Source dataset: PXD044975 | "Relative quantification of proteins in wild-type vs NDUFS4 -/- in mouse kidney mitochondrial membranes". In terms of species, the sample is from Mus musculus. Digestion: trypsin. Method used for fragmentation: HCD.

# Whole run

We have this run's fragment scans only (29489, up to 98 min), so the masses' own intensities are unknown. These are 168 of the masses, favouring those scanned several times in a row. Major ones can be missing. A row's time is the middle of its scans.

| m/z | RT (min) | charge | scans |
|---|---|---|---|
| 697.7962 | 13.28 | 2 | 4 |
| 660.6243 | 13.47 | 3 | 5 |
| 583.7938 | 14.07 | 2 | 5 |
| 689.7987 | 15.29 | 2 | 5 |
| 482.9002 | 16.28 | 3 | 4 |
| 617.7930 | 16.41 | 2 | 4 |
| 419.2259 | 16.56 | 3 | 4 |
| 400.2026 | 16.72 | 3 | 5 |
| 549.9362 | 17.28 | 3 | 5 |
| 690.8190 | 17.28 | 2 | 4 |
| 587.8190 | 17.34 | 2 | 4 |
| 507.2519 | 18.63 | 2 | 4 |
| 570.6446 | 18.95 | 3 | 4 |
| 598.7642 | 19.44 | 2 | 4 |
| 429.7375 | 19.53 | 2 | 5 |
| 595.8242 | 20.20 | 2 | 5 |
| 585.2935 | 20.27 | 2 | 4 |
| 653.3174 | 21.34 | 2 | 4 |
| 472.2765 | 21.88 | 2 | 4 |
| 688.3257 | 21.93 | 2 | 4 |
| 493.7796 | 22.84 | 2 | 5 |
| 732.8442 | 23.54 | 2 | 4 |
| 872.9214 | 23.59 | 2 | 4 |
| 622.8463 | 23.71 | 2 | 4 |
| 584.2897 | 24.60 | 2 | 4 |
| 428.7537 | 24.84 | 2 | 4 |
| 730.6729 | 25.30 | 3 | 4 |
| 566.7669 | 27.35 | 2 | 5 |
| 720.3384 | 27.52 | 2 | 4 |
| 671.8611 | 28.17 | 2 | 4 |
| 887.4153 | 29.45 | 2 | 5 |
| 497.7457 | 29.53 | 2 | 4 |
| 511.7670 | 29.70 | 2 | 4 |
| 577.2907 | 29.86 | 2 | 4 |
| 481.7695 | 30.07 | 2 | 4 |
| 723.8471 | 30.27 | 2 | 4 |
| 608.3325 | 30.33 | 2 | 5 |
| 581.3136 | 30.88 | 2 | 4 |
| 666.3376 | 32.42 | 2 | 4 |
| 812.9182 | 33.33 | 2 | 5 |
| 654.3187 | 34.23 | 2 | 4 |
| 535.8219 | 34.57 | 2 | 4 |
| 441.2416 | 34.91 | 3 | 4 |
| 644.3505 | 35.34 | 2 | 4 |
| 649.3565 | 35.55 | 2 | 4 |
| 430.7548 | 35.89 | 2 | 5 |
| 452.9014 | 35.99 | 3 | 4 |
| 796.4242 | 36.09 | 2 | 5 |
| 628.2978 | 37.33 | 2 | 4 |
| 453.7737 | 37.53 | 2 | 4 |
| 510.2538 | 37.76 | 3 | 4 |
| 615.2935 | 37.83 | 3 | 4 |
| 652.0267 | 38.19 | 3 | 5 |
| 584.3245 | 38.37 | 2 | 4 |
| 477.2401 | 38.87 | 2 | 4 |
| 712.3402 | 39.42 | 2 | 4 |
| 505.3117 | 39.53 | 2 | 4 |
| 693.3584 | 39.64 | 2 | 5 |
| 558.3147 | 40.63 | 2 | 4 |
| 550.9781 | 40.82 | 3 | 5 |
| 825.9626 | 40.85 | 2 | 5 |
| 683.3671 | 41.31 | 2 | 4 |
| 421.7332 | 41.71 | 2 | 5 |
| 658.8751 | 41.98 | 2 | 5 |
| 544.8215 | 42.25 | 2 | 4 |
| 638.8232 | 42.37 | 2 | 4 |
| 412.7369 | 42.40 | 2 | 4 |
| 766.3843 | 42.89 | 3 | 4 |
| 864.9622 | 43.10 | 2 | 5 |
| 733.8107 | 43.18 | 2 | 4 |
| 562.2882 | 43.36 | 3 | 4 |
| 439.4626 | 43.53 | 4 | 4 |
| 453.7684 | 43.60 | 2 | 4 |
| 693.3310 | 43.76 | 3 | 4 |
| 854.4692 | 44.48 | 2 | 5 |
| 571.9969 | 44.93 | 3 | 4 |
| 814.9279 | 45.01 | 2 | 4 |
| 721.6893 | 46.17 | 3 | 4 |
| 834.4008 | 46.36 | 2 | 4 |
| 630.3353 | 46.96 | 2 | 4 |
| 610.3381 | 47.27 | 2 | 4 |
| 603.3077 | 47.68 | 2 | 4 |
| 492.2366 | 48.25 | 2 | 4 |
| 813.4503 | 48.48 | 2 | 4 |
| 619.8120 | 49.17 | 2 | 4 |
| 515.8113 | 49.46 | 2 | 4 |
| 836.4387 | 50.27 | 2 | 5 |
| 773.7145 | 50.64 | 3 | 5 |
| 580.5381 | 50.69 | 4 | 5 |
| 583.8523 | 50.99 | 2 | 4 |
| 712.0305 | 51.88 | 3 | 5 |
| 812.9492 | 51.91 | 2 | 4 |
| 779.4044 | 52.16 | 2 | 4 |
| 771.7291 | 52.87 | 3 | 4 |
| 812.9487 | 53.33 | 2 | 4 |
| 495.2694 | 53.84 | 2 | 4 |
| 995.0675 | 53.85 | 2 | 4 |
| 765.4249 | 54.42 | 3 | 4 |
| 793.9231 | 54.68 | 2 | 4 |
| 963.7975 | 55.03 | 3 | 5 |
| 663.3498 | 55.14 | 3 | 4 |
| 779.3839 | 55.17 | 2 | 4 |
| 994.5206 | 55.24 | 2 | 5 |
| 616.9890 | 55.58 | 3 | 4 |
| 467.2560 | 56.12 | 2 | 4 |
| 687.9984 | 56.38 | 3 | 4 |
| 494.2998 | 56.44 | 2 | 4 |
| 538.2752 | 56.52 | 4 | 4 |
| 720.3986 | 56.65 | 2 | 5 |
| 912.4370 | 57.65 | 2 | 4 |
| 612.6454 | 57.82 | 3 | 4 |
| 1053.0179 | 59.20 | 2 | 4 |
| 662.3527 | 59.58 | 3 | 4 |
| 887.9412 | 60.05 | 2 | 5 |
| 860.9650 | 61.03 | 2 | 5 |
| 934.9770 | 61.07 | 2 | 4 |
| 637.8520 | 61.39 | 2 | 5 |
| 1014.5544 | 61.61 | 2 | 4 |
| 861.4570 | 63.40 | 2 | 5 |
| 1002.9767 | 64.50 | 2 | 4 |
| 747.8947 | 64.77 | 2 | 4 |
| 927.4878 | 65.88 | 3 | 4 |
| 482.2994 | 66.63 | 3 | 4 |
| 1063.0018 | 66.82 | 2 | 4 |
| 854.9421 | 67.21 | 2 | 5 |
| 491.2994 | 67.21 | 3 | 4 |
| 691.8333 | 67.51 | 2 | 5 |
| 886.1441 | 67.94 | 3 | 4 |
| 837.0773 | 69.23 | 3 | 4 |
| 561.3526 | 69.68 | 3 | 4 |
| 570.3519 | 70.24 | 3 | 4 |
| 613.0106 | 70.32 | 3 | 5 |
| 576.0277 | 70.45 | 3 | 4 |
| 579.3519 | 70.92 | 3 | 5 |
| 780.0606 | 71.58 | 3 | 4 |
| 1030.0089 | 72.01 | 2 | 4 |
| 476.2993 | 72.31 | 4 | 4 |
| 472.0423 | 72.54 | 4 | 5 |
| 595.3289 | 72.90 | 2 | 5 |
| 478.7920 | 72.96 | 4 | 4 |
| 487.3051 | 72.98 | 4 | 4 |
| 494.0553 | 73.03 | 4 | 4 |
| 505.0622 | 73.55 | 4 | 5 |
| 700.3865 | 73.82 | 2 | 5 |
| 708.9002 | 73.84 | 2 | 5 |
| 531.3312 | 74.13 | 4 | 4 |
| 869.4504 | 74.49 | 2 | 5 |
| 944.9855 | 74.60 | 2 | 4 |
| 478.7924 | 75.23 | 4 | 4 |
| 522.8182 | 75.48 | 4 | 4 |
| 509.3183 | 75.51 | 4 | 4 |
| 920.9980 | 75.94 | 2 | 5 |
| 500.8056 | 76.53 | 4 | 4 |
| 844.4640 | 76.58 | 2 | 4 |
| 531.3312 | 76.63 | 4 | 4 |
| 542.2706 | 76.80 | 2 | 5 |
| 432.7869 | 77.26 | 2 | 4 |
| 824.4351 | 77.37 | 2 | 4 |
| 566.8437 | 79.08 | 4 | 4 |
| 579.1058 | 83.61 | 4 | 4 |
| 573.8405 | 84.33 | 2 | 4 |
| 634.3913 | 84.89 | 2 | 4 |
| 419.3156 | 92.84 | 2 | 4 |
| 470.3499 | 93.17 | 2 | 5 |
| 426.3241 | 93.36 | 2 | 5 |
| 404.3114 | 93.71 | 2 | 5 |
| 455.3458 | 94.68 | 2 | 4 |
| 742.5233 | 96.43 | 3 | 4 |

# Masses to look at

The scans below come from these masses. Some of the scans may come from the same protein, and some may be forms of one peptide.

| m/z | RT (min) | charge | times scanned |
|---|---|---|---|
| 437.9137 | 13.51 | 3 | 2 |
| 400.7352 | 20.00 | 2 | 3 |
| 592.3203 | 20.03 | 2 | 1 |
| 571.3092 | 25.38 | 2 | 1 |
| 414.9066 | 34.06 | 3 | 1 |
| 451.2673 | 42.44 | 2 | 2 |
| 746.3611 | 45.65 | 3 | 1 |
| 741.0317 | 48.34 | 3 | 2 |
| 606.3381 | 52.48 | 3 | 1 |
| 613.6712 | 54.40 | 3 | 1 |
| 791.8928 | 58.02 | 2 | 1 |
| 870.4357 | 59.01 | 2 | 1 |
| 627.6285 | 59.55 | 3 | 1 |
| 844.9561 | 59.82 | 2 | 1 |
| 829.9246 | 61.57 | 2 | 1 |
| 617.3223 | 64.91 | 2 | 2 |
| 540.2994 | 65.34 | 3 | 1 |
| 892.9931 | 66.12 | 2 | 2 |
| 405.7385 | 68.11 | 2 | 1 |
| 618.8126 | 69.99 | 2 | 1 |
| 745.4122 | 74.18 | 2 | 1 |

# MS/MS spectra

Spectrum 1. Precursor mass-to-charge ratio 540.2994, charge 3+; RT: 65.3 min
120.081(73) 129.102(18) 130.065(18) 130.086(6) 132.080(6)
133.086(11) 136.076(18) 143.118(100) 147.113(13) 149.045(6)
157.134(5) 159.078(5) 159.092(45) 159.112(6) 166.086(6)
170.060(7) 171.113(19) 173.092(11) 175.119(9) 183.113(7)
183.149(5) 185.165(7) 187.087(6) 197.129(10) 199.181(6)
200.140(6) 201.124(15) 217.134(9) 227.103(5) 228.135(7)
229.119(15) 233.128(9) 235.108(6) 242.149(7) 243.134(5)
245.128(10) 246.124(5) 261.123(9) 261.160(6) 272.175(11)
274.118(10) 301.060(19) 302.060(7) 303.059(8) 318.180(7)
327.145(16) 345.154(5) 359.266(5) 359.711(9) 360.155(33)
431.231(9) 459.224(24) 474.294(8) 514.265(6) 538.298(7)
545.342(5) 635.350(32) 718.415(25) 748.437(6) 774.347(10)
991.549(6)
Labelled peaks: {"y1": 147.11, "y3": 359.27, "y4": 474.29, "y6": 718.42, "y6++": 359.71, "y9": 991.55, "b2": 171.11, "b3": 242.15, "y1-H2O": 129.10, "y1-NH3": 130.09, "a2": 143.12, "internal ASW-H2O": 327.15, "internal ASW": 345.15, "internal PFD": 360.16, "internal PFDV": 459.22, "imm. F": 120.08, "imm. W": 159.09}
Best match: GIASWITATPFDVIK (0.99)
Protein: Solute carrier family 25 member 45 (Slc25a45, Q8CFJ7)

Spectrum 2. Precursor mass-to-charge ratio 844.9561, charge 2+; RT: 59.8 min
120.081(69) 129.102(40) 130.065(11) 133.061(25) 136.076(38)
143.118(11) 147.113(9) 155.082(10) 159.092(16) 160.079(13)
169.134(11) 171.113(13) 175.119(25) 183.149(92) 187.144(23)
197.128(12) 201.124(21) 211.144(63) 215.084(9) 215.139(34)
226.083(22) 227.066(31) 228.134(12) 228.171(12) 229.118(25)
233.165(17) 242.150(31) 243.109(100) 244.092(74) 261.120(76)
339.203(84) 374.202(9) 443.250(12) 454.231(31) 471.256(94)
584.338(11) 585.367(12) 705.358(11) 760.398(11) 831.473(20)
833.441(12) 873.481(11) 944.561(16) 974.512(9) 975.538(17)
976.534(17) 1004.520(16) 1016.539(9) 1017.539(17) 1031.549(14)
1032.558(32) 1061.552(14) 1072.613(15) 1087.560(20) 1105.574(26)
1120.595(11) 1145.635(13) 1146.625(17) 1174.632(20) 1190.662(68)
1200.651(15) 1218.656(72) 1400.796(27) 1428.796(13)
Labelled peaks: {"y1": 133.06, "y2": 261.12, "y3": 374.20, "y4": 471.26, "y5": 584.34, "y10": 1200.65, "b6": 760.40, "b7": 873.48, "b8": 1004.52, "b9": 1105.57, "b10": 1218.66, "b12": 1428.80, "y2-H2O": 243.11, "y2-NH3": 244.09, "y4-NH3": 454.23, "b9-H2O": 1087.56, "a2": 233.17, "a8": 976.53, "a10": 1190.66, "a12": 1400.80, "internal PIQ": 339.20, "imm. F": 120.08}
Best match: LFLDRDLMTLPIQN (0.99)
Protein: Ferrochelatase, mitochondrial (Fech, P22315)

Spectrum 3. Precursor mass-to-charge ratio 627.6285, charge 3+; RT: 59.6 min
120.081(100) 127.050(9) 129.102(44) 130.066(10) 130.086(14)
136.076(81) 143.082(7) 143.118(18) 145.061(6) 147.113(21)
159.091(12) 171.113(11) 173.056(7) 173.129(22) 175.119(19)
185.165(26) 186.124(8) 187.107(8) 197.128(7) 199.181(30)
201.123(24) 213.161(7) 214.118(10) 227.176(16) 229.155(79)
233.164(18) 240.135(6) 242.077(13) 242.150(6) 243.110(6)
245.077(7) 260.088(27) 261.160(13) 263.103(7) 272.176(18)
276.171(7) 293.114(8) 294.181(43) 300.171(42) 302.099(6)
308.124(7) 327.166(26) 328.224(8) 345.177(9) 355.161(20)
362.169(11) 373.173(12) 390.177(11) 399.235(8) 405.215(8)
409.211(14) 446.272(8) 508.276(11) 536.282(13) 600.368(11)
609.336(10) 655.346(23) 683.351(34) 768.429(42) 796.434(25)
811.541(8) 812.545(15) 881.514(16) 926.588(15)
Labelled peaks: {"y1": 147.11, "y2": 294.18, "y4": 536.28, "y5": 683.35, "y6": 796.43, "b2": 145.06, "b3": 308.12, "y1-H2O": 129.10, "y1-NH3": 130.09, "y2-H2O": 276.17, "y3-NH3": 405.22, "b2-H2O": 127.05, "internal DEG": 302.10, "internal FNQ": 390.18, "imm. F": 120.08, "imm. Y": 136.08}
Best match: SGYEFDEGSIIFNQFK (0.90)
Protein: ATP synthase F(1) complex subunit gamma, mitochondrial (Atp5f1c, Q91VR2)

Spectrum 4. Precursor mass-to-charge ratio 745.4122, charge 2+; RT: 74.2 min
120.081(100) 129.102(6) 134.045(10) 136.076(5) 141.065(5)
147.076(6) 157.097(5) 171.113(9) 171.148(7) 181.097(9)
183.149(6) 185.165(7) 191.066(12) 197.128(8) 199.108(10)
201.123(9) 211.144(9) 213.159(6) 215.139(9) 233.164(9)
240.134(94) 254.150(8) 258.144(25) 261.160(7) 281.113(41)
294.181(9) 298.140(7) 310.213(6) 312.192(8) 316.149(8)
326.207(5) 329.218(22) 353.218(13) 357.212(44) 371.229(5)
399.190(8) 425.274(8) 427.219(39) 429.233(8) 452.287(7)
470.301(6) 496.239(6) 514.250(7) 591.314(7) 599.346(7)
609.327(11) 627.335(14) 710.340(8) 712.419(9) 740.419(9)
Labelled peaks: {"y1": 134.05, "y2": 281.11, "b3": 258.14, "b4": 357.21, "b5": 470.30, "b2-H2O": 141.07, "b3-H2O": 240.13, "b5-H2O": 452.29, "a4": 329.22, "internal PT-CO": 171.11, "internal PT-H2O": 181.10, "internal IP-CO": 183.15, "internal VI-CO": 185.17, "internal TL-H2O": 197.13, "internal PT": 199.11, "internal TV": 201.12, "internal IP": 211.14, "internal VI": 213.16, "internal TL": 215.14, "internal LF-CO": 233.16, "internal LF": 261.16, "internal IPT-H2O": 294.18, "internal LDS-H2O": 298.14, "internal VIP": 310.21, "internal IPT": 312.19, "internal LDS": 316.15, "internal IPTL": 425.27, "internal PTLD": 427.22, "internal LDSL": 429.23, "internal PTLDS": 514.25, "internal PTLDSL": 627.34, "imm. F": 120.08}
Best match: GTVVIPTLDSLLFD (0.70)
Protein: Cytochrome P450 2E1 (Cyp2e1, Q05421), if the peptide is right

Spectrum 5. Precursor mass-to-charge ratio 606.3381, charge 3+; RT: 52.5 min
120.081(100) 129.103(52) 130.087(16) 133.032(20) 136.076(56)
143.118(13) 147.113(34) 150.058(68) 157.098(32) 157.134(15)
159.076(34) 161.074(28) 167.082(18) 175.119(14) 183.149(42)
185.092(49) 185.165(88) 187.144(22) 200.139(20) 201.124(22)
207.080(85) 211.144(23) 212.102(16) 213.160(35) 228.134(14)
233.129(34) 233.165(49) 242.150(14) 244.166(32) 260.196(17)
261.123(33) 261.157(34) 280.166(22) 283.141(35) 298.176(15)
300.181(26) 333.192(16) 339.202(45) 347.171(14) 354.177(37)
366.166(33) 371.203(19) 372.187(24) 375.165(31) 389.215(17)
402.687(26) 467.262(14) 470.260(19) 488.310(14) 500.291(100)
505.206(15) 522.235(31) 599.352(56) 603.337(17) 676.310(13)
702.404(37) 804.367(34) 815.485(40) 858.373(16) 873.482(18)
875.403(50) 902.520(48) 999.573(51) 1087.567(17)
Relative to scan 2, the neutral mass is about 128.09 Da heavier. Shared peaks include that scan's b7. Shifted by that mass: that scan's y2 to 389.22 (y3 here), y4 to 599.35 (y5 here).
Labelled peaks: {"y1": 147.11, "y3": 389.22, "y5": 599.35, "y5++": 300.18, "b2": 261.16, "b7": 873.48, "y1-H2O": 129.10, "y1-NH3": 130.09, "y3-H2O": 371.20, "y3-NH3": 372.19, "b9-H2O": 1087.57, "a2": 233.17, "imm. F": 120.08}
Best match: LFLDRDLMTLPIQNK (0.90)
Protein: Ferrochelatase, mitochondrial (Fech, P22315)

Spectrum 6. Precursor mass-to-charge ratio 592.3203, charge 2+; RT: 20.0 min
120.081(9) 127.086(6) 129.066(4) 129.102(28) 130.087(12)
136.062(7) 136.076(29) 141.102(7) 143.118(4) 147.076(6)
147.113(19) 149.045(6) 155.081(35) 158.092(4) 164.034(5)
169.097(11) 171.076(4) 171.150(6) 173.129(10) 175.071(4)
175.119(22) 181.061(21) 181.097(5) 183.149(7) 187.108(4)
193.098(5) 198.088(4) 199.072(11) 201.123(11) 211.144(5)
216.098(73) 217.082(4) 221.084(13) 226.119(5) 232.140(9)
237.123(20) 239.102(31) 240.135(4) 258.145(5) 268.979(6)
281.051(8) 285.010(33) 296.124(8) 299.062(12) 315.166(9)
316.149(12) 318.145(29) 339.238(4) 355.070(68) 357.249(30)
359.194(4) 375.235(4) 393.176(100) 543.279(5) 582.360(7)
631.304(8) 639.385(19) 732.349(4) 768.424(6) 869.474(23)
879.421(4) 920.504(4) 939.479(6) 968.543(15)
Labelled peaks: {"y1": 147.11, "y3": 357.25, "y6": 582.36, "y7": 639.39, "y8": 768.42, "y9": 869.47, "y10": 968.54, "b2": 216.10, "b3": 315.17, "y1-H2O": 129.10, "y1-NH3": 130.09, "y3-H2O": 339.24, "b2-H2O": 198.09, "b2-NH3": 199.07, "internal PGA": 226.12}
Best match: SQVTEGPGAPIK (0.99)
Protein: Protein 4.1 (Epb41, P48193)

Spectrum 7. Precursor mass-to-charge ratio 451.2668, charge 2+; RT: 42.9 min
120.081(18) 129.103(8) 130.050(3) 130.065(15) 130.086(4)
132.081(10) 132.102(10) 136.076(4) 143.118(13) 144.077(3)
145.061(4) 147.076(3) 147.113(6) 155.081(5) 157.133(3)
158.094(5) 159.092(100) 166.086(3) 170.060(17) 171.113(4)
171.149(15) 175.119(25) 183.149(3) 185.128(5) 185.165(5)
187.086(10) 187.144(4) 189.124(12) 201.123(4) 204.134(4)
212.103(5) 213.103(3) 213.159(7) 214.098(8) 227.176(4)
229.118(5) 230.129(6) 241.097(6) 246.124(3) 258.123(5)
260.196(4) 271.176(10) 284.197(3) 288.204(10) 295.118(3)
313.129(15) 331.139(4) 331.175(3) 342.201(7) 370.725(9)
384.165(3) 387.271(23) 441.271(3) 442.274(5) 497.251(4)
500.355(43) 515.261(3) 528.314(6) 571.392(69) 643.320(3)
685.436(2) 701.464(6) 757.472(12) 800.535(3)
Labelled peaks: {"y1": 175.12, "y2": 288.20, "y3": 387.27, "y4": 500.36, "y5": 571.39, "y6": 757.47, "b2": 145.06, "b3": 331.14, "b5": 515.26, "y1-NH3": 158.09, "y2-NH3": 271.18, "y6-NH3++": 370.73, "b3-H2O": 313.13, "b4-H2O": 384.17, "b5-H2O": 497.25, "internal AL-CO": 157.13, "internal AL": 185.13, "internal LV-CO": 185.17, "internal LV": 213.16, "internal WA-CO": 230.13, "internal WA": 258.12, "internal ALV": 284.20, "imm. W": 159.09}
Best match: GSWALVLR (0.99)
Protein: Solute carrier family 25 member 45 (Slc25a45, Q8CFJ7)

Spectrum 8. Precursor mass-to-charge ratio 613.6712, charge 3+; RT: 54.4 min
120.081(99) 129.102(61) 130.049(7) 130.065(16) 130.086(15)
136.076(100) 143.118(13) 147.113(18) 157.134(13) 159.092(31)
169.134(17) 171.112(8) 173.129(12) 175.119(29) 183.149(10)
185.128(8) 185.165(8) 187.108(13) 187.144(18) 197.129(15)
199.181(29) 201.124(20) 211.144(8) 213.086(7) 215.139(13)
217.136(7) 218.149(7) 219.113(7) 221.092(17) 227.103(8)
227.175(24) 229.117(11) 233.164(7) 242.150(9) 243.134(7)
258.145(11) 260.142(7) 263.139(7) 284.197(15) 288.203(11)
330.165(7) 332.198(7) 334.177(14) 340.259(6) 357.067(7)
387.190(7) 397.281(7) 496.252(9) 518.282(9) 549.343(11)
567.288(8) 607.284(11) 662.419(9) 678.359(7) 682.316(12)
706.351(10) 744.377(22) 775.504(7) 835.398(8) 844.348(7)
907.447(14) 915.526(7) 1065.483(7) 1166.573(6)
Labelled peaks: {"y1": 147.11, "y4": 518.28, "y6": 744.38, "y7": 907.45, "y9": 1166.57, "b2": 221.09, "b3": 334.18, "y1-H2O": 129.10, "y1-NH3": 130.09, "y2-H2O": 258.15, "y3-H2O": 387.19, "internal GLL": 284.20, "internal LLI": 340.26, "internal GLLI": 397.28, "imm. Y": 136.08}
Best match: YGLLILMKYPEIEEK (0.99)
Protein: Cytochrome P450 2E1 (Cyp2e1, Q05421)

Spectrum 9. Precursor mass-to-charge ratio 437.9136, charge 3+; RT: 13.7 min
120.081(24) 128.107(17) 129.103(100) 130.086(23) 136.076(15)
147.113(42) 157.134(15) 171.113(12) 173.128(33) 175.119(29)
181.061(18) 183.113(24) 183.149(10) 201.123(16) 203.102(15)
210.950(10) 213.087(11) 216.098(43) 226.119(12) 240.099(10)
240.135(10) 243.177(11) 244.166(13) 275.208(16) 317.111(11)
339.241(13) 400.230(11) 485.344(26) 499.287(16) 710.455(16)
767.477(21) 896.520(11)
Relative to scan 6, the neutral mass is about 128.09 Da heavier. Shared peaks include scan 6's b2 and y1. Shifted by that mass: scan 6's y3 to 485.34 (y4 here), y6 to 710.46 (y7 here), y7 to 767.48 (y8 here), y8 to 896.52 (y9 here).
Labelled peaks: {"y1": 147.11, "y2": 275.21, "y4": 485.34, "y4++": 243.18, "y7": 710.46, "y8": 767.48, "y9": 896.52, "y10++": 499.29, "b2": 216.10, "y1-H2O": 129.10, "y1-NH3": 130.09, "internal PGA": 226.12, "internal PIK": 339.24}
Best match: SQVTEGPGAPIKK (0.99)
Protein: Protein 4.1 (Epb41, P48193)

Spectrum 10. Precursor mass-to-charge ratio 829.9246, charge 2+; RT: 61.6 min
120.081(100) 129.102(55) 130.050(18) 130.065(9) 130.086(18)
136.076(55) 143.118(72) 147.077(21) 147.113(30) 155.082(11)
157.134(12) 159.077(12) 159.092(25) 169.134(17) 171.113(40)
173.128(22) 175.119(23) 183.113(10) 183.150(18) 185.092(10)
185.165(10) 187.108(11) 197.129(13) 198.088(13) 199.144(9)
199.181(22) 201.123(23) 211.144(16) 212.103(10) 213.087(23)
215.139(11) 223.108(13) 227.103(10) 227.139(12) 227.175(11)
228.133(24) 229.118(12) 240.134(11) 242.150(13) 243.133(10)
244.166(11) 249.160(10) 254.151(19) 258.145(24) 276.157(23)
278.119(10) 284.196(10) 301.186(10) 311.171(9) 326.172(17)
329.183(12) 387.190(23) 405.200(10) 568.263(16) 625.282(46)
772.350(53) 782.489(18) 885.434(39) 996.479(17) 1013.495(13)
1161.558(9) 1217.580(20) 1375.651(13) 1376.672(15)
Labelled peaks: {"y1": 147.11, "y2": 276.16, "y3": 405.20, "y4": 568.26, "y5": 625.28, "y6": 772.35, "y7": 885.43, "y8": 1013.50, "y10": 1217.58, "y12": 1375.65, "b2": 171.11, "b3": 284.20, "y1-H2O": 129.10, "y1-NH3": 130.09, "y2-H2O": 258.15, "y3-H2O": 387.19, "a2": 143.12, "internal GT": 159.08, "internal LL-CO": 199.18, "internal LL": 227.18, "internal QL": 242.15, "internal LGTG": 329.18, "imm. F": 120.08, "imm. Y": 136.08}
Best match: GLLGTGFQLFGYEEK (0.99)
Protein: Probable arginine--tRNA ligase, mitochondrial (Rars2, Q3U186)

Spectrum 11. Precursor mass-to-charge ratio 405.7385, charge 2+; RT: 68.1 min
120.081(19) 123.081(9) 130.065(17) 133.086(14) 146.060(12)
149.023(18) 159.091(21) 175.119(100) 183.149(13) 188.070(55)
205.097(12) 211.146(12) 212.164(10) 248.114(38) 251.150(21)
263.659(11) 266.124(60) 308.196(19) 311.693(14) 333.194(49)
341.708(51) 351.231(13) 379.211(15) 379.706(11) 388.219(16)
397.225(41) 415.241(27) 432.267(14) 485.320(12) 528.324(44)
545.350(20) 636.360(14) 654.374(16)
Labelled peaks: {"y1": 175.12, "y3": 432.27, "y4": 545.35, "y5++": 341.71, "b3": 266.12, "b4": 379.21, "b6": 636.36, "y3-NH3": 415.24, "y4-NH3": 528.32, "y5-NH3++": 333.19, "b3-H2O": 248.11, "parent-NH3++": 397.23, "internal HL": 251.15}
Best match: GAHLTRR (0.95)
Protein: NADH dehydrogenase [ubiquinone] 1 beta subcomplex subunit 7 (Ndufb7, Q9CR61)

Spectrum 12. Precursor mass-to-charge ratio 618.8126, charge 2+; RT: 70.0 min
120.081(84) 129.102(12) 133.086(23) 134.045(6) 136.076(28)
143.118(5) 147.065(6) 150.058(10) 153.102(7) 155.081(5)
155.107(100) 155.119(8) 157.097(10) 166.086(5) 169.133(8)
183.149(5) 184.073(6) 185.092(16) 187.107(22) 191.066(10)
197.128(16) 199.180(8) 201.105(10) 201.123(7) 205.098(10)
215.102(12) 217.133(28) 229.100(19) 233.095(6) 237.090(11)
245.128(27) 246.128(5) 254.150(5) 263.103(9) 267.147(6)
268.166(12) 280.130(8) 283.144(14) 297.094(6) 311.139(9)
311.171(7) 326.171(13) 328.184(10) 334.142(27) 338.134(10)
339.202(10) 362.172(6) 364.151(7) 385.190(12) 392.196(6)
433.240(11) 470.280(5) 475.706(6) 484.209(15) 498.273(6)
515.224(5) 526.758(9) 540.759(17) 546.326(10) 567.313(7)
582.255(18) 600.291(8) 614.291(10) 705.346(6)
Labelled peaks: {"y1": 150.06, "y2": 237.09, "y3": 334.14, "b2": 215.10, "b3": 328.18, "a2": 187.11, "internal DFV": 362.17, "internal TDF": 364.15, "imm. F": 120.08}
Best match: DVLLTDFVPSM (0.45)
Protein: Dehydrogenase/reductase SDR family member 7B (Dhrs7b, Q99J47), if the peptide is right

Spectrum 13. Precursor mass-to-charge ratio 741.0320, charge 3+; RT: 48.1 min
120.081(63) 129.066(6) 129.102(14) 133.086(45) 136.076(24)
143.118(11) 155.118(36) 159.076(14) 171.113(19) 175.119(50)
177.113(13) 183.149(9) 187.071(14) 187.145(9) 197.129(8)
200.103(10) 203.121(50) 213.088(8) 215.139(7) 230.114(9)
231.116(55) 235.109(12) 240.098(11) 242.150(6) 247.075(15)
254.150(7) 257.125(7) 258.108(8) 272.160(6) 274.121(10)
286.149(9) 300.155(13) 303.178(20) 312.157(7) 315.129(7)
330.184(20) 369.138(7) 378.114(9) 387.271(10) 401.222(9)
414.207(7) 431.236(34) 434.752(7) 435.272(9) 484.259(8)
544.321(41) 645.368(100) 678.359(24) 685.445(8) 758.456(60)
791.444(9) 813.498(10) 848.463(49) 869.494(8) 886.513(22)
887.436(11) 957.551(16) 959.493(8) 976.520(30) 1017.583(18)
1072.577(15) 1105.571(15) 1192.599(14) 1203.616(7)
Labelled peaks: {"y1": 175.12, "y2": 303.18, "y3": 431.24, "y4": 544.32, "y5": 645.37, "y6": 758.46, "y7": 886.51, "y8": 957.55, "y9": 1072.58, "y10": 1203.62, "b2": 231.12, "b3": 330.18, "b4": 401.22, "b8": 887.44, "y2-NH3": 286.15, "y3-NH3": 414.21, "y7-H2O++": 434.75, "b5-H2O": 484.26, "a2": 203.12, "internal VA-CO": 143.12, "internal DA-CO": 159.08, "internal VA": 171.11, "internal DA": 187.07, "internal LT-CO": 187.15, "internal LT-H2O": 197.13, "internal AQ": 200.10, "internal LT": 215.14, "internal TQ": 230.11, "internal QE-H2O": 240.10, "internal QL": 242.15, "internal MD": 247.08, "internal VAT-H2O": 254.15, "internal QQ": 257.13, "internal QE": 258.11, "internal VAT": 272.16, "internal DAQ": 315.13, "internal MMD": 378.11}
Best match: VMVATQQEMMDAQLTLQQR (0.99)
Protein: NADH dehydrogenase [ubiquinone] 1 beta subcomplex subunit 7 (Ndufb7, Q9CR61)

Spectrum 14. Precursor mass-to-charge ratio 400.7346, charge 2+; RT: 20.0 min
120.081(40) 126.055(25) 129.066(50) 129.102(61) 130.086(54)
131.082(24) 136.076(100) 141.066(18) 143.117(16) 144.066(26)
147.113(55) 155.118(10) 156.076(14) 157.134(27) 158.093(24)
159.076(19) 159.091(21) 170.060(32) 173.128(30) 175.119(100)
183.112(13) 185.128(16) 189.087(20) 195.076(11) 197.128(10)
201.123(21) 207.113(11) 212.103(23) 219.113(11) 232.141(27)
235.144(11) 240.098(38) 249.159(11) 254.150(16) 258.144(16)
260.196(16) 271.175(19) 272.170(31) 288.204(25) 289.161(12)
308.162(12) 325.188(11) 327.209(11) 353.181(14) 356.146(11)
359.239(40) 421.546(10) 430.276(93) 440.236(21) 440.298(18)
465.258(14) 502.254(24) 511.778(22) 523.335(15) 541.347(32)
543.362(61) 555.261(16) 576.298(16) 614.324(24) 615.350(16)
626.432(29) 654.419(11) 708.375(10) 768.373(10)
Labelled peaks: {"y1": 175.12, "y2": 288.20, "y3": 359.24, "y4": 430.28, "y5": 543.36, "y1-NH3": 158.09, "y2-NH3": 271.18, "b2-H2O": 240.10, "b3-H2O": 353.18}
Best match: EQLAALR (0.90)

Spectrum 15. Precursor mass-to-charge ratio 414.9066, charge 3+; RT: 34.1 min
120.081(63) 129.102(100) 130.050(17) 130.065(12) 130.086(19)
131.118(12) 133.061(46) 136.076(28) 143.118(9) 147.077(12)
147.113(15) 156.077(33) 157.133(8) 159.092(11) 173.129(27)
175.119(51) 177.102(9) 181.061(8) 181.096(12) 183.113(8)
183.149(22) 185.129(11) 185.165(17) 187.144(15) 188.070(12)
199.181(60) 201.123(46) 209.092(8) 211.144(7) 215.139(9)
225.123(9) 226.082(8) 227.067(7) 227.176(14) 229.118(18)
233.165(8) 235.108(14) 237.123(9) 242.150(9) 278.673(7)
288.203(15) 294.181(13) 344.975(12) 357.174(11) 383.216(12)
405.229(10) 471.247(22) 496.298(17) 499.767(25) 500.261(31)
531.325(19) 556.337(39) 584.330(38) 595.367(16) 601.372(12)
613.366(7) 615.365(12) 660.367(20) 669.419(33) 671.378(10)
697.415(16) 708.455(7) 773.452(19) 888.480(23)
Labelled peaks: {"y1": 175.12, "y2": 288.20, "y4": 531.33, "y5": 660.37, "y6": 773.45, "y7": 888.48, "b2": 227.18, "y8-H2O++": 499.77, "y8-NH3++": 500.26, "a2": 199.18, "internal LQD": 357.17}
Best match: ILQDLEDKIR (0.99)
Protein: Pleckstrin homology domain-containing family A member 7 (Plekha7, Q3UIL6)

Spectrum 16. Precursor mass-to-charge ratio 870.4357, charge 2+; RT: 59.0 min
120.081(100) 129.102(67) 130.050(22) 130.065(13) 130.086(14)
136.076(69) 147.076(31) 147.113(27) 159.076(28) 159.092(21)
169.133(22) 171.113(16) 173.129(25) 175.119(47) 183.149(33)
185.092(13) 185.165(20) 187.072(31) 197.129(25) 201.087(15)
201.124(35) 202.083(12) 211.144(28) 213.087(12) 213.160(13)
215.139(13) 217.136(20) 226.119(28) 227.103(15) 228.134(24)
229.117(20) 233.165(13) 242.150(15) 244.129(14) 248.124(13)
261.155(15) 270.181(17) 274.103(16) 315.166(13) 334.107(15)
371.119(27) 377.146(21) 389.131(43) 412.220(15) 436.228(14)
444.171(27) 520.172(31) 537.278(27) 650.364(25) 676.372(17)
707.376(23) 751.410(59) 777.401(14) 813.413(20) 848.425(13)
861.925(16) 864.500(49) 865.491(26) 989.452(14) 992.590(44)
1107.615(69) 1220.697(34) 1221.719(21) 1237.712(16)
Labelled peaks: {"y1": 175.12, "y3": 436.23, "y4": 537.28, "y5": 650.36, "y6": 751.41, "y7": 864.50, "y8": 992.59, "y9": 1107.62, "y10": 1220.70, "y11++": 676.37, "y13++": 777.40, "b2": 187.07, "b3": 274.10, "b4": 389.13, "b5": 520.17, "b9": 989.45, "b4-H2O": 371.12, "a2": 159.08, "parent-NH3++": 861.93, "internal LT-H2O": 197.13, "internal ID-CO": 201.12, "internal LT": 215.14, "internal ID": 229.12, "internal DK": 244.13, "internal SDM": 334.11, "imm. F": 120.08}
Best match: N(deam)ASDMIDKLTLTFNR (0.95)
Protein: ATP synthase F(1) complex subunit gamma, mitochondrial (Atp5f1c, Q91VR2)

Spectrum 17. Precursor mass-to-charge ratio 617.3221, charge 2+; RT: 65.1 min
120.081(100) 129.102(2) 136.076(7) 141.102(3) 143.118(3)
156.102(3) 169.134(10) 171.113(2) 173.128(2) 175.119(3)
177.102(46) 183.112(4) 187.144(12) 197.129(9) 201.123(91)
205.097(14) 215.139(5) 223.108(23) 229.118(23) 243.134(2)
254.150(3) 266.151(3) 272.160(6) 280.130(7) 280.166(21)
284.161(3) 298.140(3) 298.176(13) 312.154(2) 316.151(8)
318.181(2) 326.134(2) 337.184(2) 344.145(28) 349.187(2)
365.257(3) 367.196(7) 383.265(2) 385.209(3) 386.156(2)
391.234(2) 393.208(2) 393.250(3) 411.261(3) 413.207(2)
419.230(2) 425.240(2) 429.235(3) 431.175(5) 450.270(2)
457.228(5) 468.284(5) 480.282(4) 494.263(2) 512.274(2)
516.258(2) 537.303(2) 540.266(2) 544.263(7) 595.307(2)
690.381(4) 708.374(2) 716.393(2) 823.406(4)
Labelled peaks: {"y2": 223.11, "y3": 280.13, "y4": 393.21, "y5": 494.26, "y7": 690.38, "b2": 229.12, "b3": 344.15, "b4": 457.23, "b5": 544.26, "y2-H2O": 205.10, "b3-H2O": 326.13, "b8-H2O": 823.41, "a2": 201.12, "a3": 316.15, "a4": 429.24, "internal IG-CO": 143.12, "internal PV-CO": 169.13, "internal IG": 171.11, "internal TI-CO": 187.14, "internal PV": 197.13, "internal TI": 215.14, "internal TIG-H2O": 254.15, "internal SPV-H2O": 266.15, "internal TIG": 272.16, "internal LSP-H2O": 280.17, "internal SPV": 284.16, "internal LSP": 298.18, "internal IGF": 318.18, "internal SPVT": 385.21, "internal PVTI": 411.26, "internal TIGF": 419.23, "internal PVTIG": 468.28, "imm. F": 120.08}
Best match: DIDLSPVTIGFG (0.99)
Protein: Cytochrome P450 2E1 (Cyp2e1, Q05421)

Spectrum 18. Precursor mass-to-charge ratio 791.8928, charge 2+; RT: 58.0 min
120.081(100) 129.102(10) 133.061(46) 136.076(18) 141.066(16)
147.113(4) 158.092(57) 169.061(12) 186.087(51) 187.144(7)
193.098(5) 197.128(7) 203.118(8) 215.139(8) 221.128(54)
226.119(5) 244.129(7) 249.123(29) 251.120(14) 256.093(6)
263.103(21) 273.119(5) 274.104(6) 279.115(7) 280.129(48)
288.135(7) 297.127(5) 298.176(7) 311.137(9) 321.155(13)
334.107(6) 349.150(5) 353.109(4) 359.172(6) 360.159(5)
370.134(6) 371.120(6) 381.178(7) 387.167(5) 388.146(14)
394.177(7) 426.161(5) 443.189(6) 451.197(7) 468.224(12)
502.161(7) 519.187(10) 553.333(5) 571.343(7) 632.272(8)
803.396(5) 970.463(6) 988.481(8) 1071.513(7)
Labelled peaks: {"y1": 133.06, "y2": 280.13, "y3": 381.18, "b2": 186.09, "b3": 273.12, "b4": 388.15, "b5": 519.19, "b6": 632.27, "b9": 988.48, "y2-NH3": 263.10, "b2-NH3": 169.06, "b3-NH3": 256.09, "b4-H2O": 370.13, "b4-NH3": 371.12, "b5-NH3": 502.16, "b9-H2O": 970.46, "b10-H2O": 1071.51, "a2": 158.09, "internal LT-CO": 187.14, "internal LT-H2O": 197.13, "internal LT": 215.14, "internal TF-CO": 221.13, "internal DK": 244.13, "internal TF": 249.12, "internal ASD": 274.10, "internal SDM": 334.11, "internal DMI": 360.16, "imm. F": 120.08}
Best match: NASDMIDKLTLTFN (0.99)
Protein: ATP synthase F(1) complex subunit gamma, mitochondrial (Atp5f1c, Q91VR2)

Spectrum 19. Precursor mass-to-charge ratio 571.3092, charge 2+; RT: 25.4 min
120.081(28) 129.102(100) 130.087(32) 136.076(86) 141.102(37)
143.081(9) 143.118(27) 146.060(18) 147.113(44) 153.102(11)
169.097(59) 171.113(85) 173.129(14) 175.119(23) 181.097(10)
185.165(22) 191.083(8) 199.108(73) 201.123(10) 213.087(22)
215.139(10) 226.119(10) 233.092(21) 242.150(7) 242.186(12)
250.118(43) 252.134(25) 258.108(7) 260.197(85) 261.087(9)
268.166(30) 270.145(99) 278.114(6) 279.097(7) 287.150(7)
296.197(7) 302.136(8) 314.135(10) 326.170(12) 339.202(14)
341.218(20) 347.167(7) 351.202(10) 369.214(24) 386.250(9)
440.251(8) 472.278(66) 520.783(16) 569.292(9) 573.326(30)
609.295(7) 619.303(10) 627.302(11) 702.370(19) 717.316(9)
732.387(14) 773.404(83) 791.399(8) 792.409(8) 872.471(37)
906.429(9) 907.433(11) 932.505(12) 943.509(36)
Labelled peaks: {"y1": 147.11, "y2": 260.20, "y4": 472.28, "y5": 573.33, "y6": 702.37, "y7": 773.40, "y8": 872.47, "y9": 943.51, "y10++": 520.78, "b2": 199.11, "b3": 270.15, "b4": 369.21, "b5": 440.25, "b6": 569.29, "y1-H2O": 129.10, "y1-NH3": 130.09, "y2-H2O": 242.19, "b2-H2O": 181.10, "b3-H2O": 252.13, "b4-H2O": 351.20, "a2": 171.11, "a3": 242.15, "a4": 341.22, "internal PA-CO": 141.10, "internal PA": 169.10, "internal PD": 213.09, "internal PAV": 268.17, "internal AET": 302.14, "internal TPD": 314.14, "internal PDI": 326.17, "internal PAVA": 339.20}
Best match: TPAVAETPDIK (0.99)
Protein: Small ribosomal subunit protein uS7 (Rps5, P97461)

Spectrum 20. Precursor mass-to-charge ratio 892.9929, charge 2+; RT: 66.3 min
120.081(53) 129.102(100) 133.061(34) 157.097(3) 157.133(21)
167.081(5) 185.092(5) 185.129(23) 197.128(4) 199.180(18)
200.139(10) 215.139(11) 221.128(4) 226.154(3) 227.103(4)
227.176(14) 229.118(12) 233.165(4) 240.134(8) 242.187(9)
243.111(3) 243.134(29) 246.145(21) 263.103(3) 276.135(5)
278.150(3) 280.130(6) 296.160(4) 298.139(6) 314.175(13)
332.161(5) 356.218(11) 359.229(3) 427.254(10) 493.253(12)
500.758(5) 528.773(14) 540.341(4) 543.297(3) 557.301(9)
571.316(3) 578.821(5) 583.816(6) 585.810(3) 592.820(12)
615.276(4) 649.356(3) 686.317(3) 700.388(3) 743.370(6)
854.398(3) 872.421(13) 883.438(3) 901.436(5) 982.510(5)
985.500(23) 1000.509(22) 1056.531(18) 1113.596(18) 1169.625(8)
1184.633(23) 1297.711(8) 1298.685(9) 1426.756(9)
Labelled peaks: {"y1": 133.06, "y2": 246.15, "y3": 359.23, "b2": 226.15, "b5": 571.32, "b7": 743.37, "b9": 901.44, "b10": 1000.51, "b10++": 500.76, "b11": 1113.60, "b11++": 557.30, "b12": 1184.63, "b12++": 592.82, "b13": 1297.71, "b13++": 649.36, "b14": 1426.76, "y2-NH3": 229.12, "b9-H2O": 883.44, "b10-H2O": 982.51, "b12-H2O++": 583.82, "internal PPT-H2O": 278.15, "internal PPT": 296.16, "internal LEL": 356.22, "internal IALE": 427.25, "internal PPTFGD": 615.28, "imm. F": 120.08}
Best match: KPPTFGDASVIALELLN (0.99)
Protein: ATP synthase F(1) complex subunit gamma, mitochondrial (Atp5f1c, Q91VR2)

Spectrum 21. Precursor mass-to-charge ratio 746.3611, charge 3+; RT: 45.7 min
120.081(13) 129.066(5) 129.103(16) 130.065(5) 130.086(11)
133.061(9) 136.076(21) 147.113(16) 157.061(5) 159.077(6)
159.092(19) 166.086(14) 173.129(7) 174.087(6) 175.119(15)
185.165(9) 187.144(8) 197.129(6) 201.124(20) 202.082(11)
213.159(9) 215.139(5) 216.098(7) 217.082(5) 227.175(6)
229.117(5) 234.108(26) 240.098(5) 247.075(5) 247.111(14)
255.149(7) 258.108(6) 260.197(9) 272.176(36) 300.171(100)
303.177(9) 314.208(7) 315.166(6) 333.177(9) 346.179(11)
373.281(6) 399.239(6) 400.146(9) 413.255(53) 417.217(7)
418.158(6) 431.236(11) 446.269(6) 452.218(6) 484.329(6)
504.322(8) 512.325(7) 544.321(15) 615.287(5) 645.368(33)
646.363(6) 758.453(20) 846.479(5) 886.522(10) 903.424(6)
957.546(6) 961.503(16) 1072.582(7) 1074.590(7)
Compared with scan 13, this peptide measures about 15.99 Da heavier. Shared peaks include that scan's y1, y2, y3, y4, y5, y6, y8 and y9. Shifted by that mass: that scan's b2 to 247.11, b3 to 346.18, b4 to 417.22, b8 to 903.42.
Labelled peaks: {"y1": 175.12, "y2": 303.18, "y3": 431.24, "y4": 544.32, "y5": 645.37, "y6": 758.45, "y8": 957.55, "y9": 1072.58, "b2": 247.11, "b3": 346.18, "b4": 417.22, "b8": 903.42}
Best match: VM(ox)VATQQEMMDAQLTLQQR (0.99)
Protein: NADH dehydrogenase [ubiquinone] 1 beta subcomplex subunit 7 (Ndufb7, Q9CR61)

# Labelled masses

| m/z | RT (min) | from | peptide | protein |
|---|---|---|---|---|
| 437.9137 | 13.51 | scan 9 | SQVTEGPGAPIKK | Epb41 |
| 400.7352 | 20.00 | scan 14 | EQLAALR | - |
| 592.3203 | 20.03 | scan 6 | SQVTEGPGAPIK | Epb41 |
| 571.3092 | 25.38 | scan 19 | TPAVAETPDIK | Rps5 |
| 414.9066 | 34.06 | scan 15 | ILQDLEDKIR | Plekha7 |
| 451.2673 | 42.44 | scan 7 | GSWALVLR | Slc25a45 |
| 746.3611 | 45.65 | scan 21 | VM(ox)VATQQEMMDAQLTLQQR | Ndufb7 |
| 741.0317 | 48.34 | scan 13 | VMVATQQEMMDAQLTLQQR | Ndufb7 |
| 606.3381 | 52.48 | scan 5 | LFLDRDLMTLPIQNK | Fech |
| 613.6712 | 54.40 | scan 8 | YGLLILMKYPEIEEK | Cyp2e1 |
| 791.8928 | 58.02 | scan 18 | NASDMIDKLTLTFN | Atp5f1c |
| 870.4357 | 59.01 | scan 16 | N(deam)ASDMIDKLTLTFNR | Atp5f1c |
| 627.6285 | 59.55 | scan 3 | SGYEFDEGSIIFNQFK | Atp5f1c |
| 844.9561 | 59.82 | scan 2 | LFLDRDLMTLPIQN | Fech |
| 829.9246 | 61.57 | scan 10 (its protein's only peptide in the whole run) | GLLGTGFQLFGYEEK | Rars2 (rests on one peptide) |
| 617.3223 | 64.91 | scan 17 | DIDLSPVTIGFG | Cyp2e1 |
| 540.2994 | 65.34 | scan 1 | GIASWITATPFDVIK | Slc25a45 |
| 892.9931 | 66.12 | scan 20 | KPPTFGDASVIALELLN | Atp5f1c |
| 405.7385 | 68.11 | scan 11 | GAHLTRR | Ndufb7 |
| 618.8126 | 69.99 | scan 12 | DVLLTDFVPSM (only a guess) | Dhrs7b, if the peptide is right |
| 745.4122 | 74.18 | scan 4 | GTVVIPTLDSLLFD (uncertain) | Cyp2e1, if the peptide is right |

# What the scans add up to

- Scans 1 and 7: 2 peptides of Solute carrier family 25 member 45 (Slc25a45, Q8CFJ7). These scans cover residues 166-173 and 212-226 of its 288 residues.
- Scans 2 and 5: 2 peptides of Ferrochelatase, mitochondrial (Fech, P22315). These scans cover residues 91-105 of its 422 residues.
- Scans 3, 16, 18 and 20: 4 peptides of ATP synthase F(1) complex subunit gamma, mitochondrial (Atp5f1c, Q91VR2). These scans cover residues 159-191 and 263-277 of its 298 residues.
- Scans 6 and 9: 2 peptides of Protein 4.1 (Epb41, P48193). These scans cover residues 568-580 of its 858 residues.
- Scans 8 and 17: 2 peptides of Cytochrome P450 2E1 (Cyp2e1, Q05421). These scans cover residues 310-324 and 468-479 of its 493 residues. Scan 4 may belong here too.
- Scans 11, 13 and 21: 2 peptides of NADH dehydrogenase [ubiquinone] 1 beta subcomplex subunit 7 (Ndufb7, Q9CR61). These scans cover residues 2-8 and 38-56 of its 137 residues.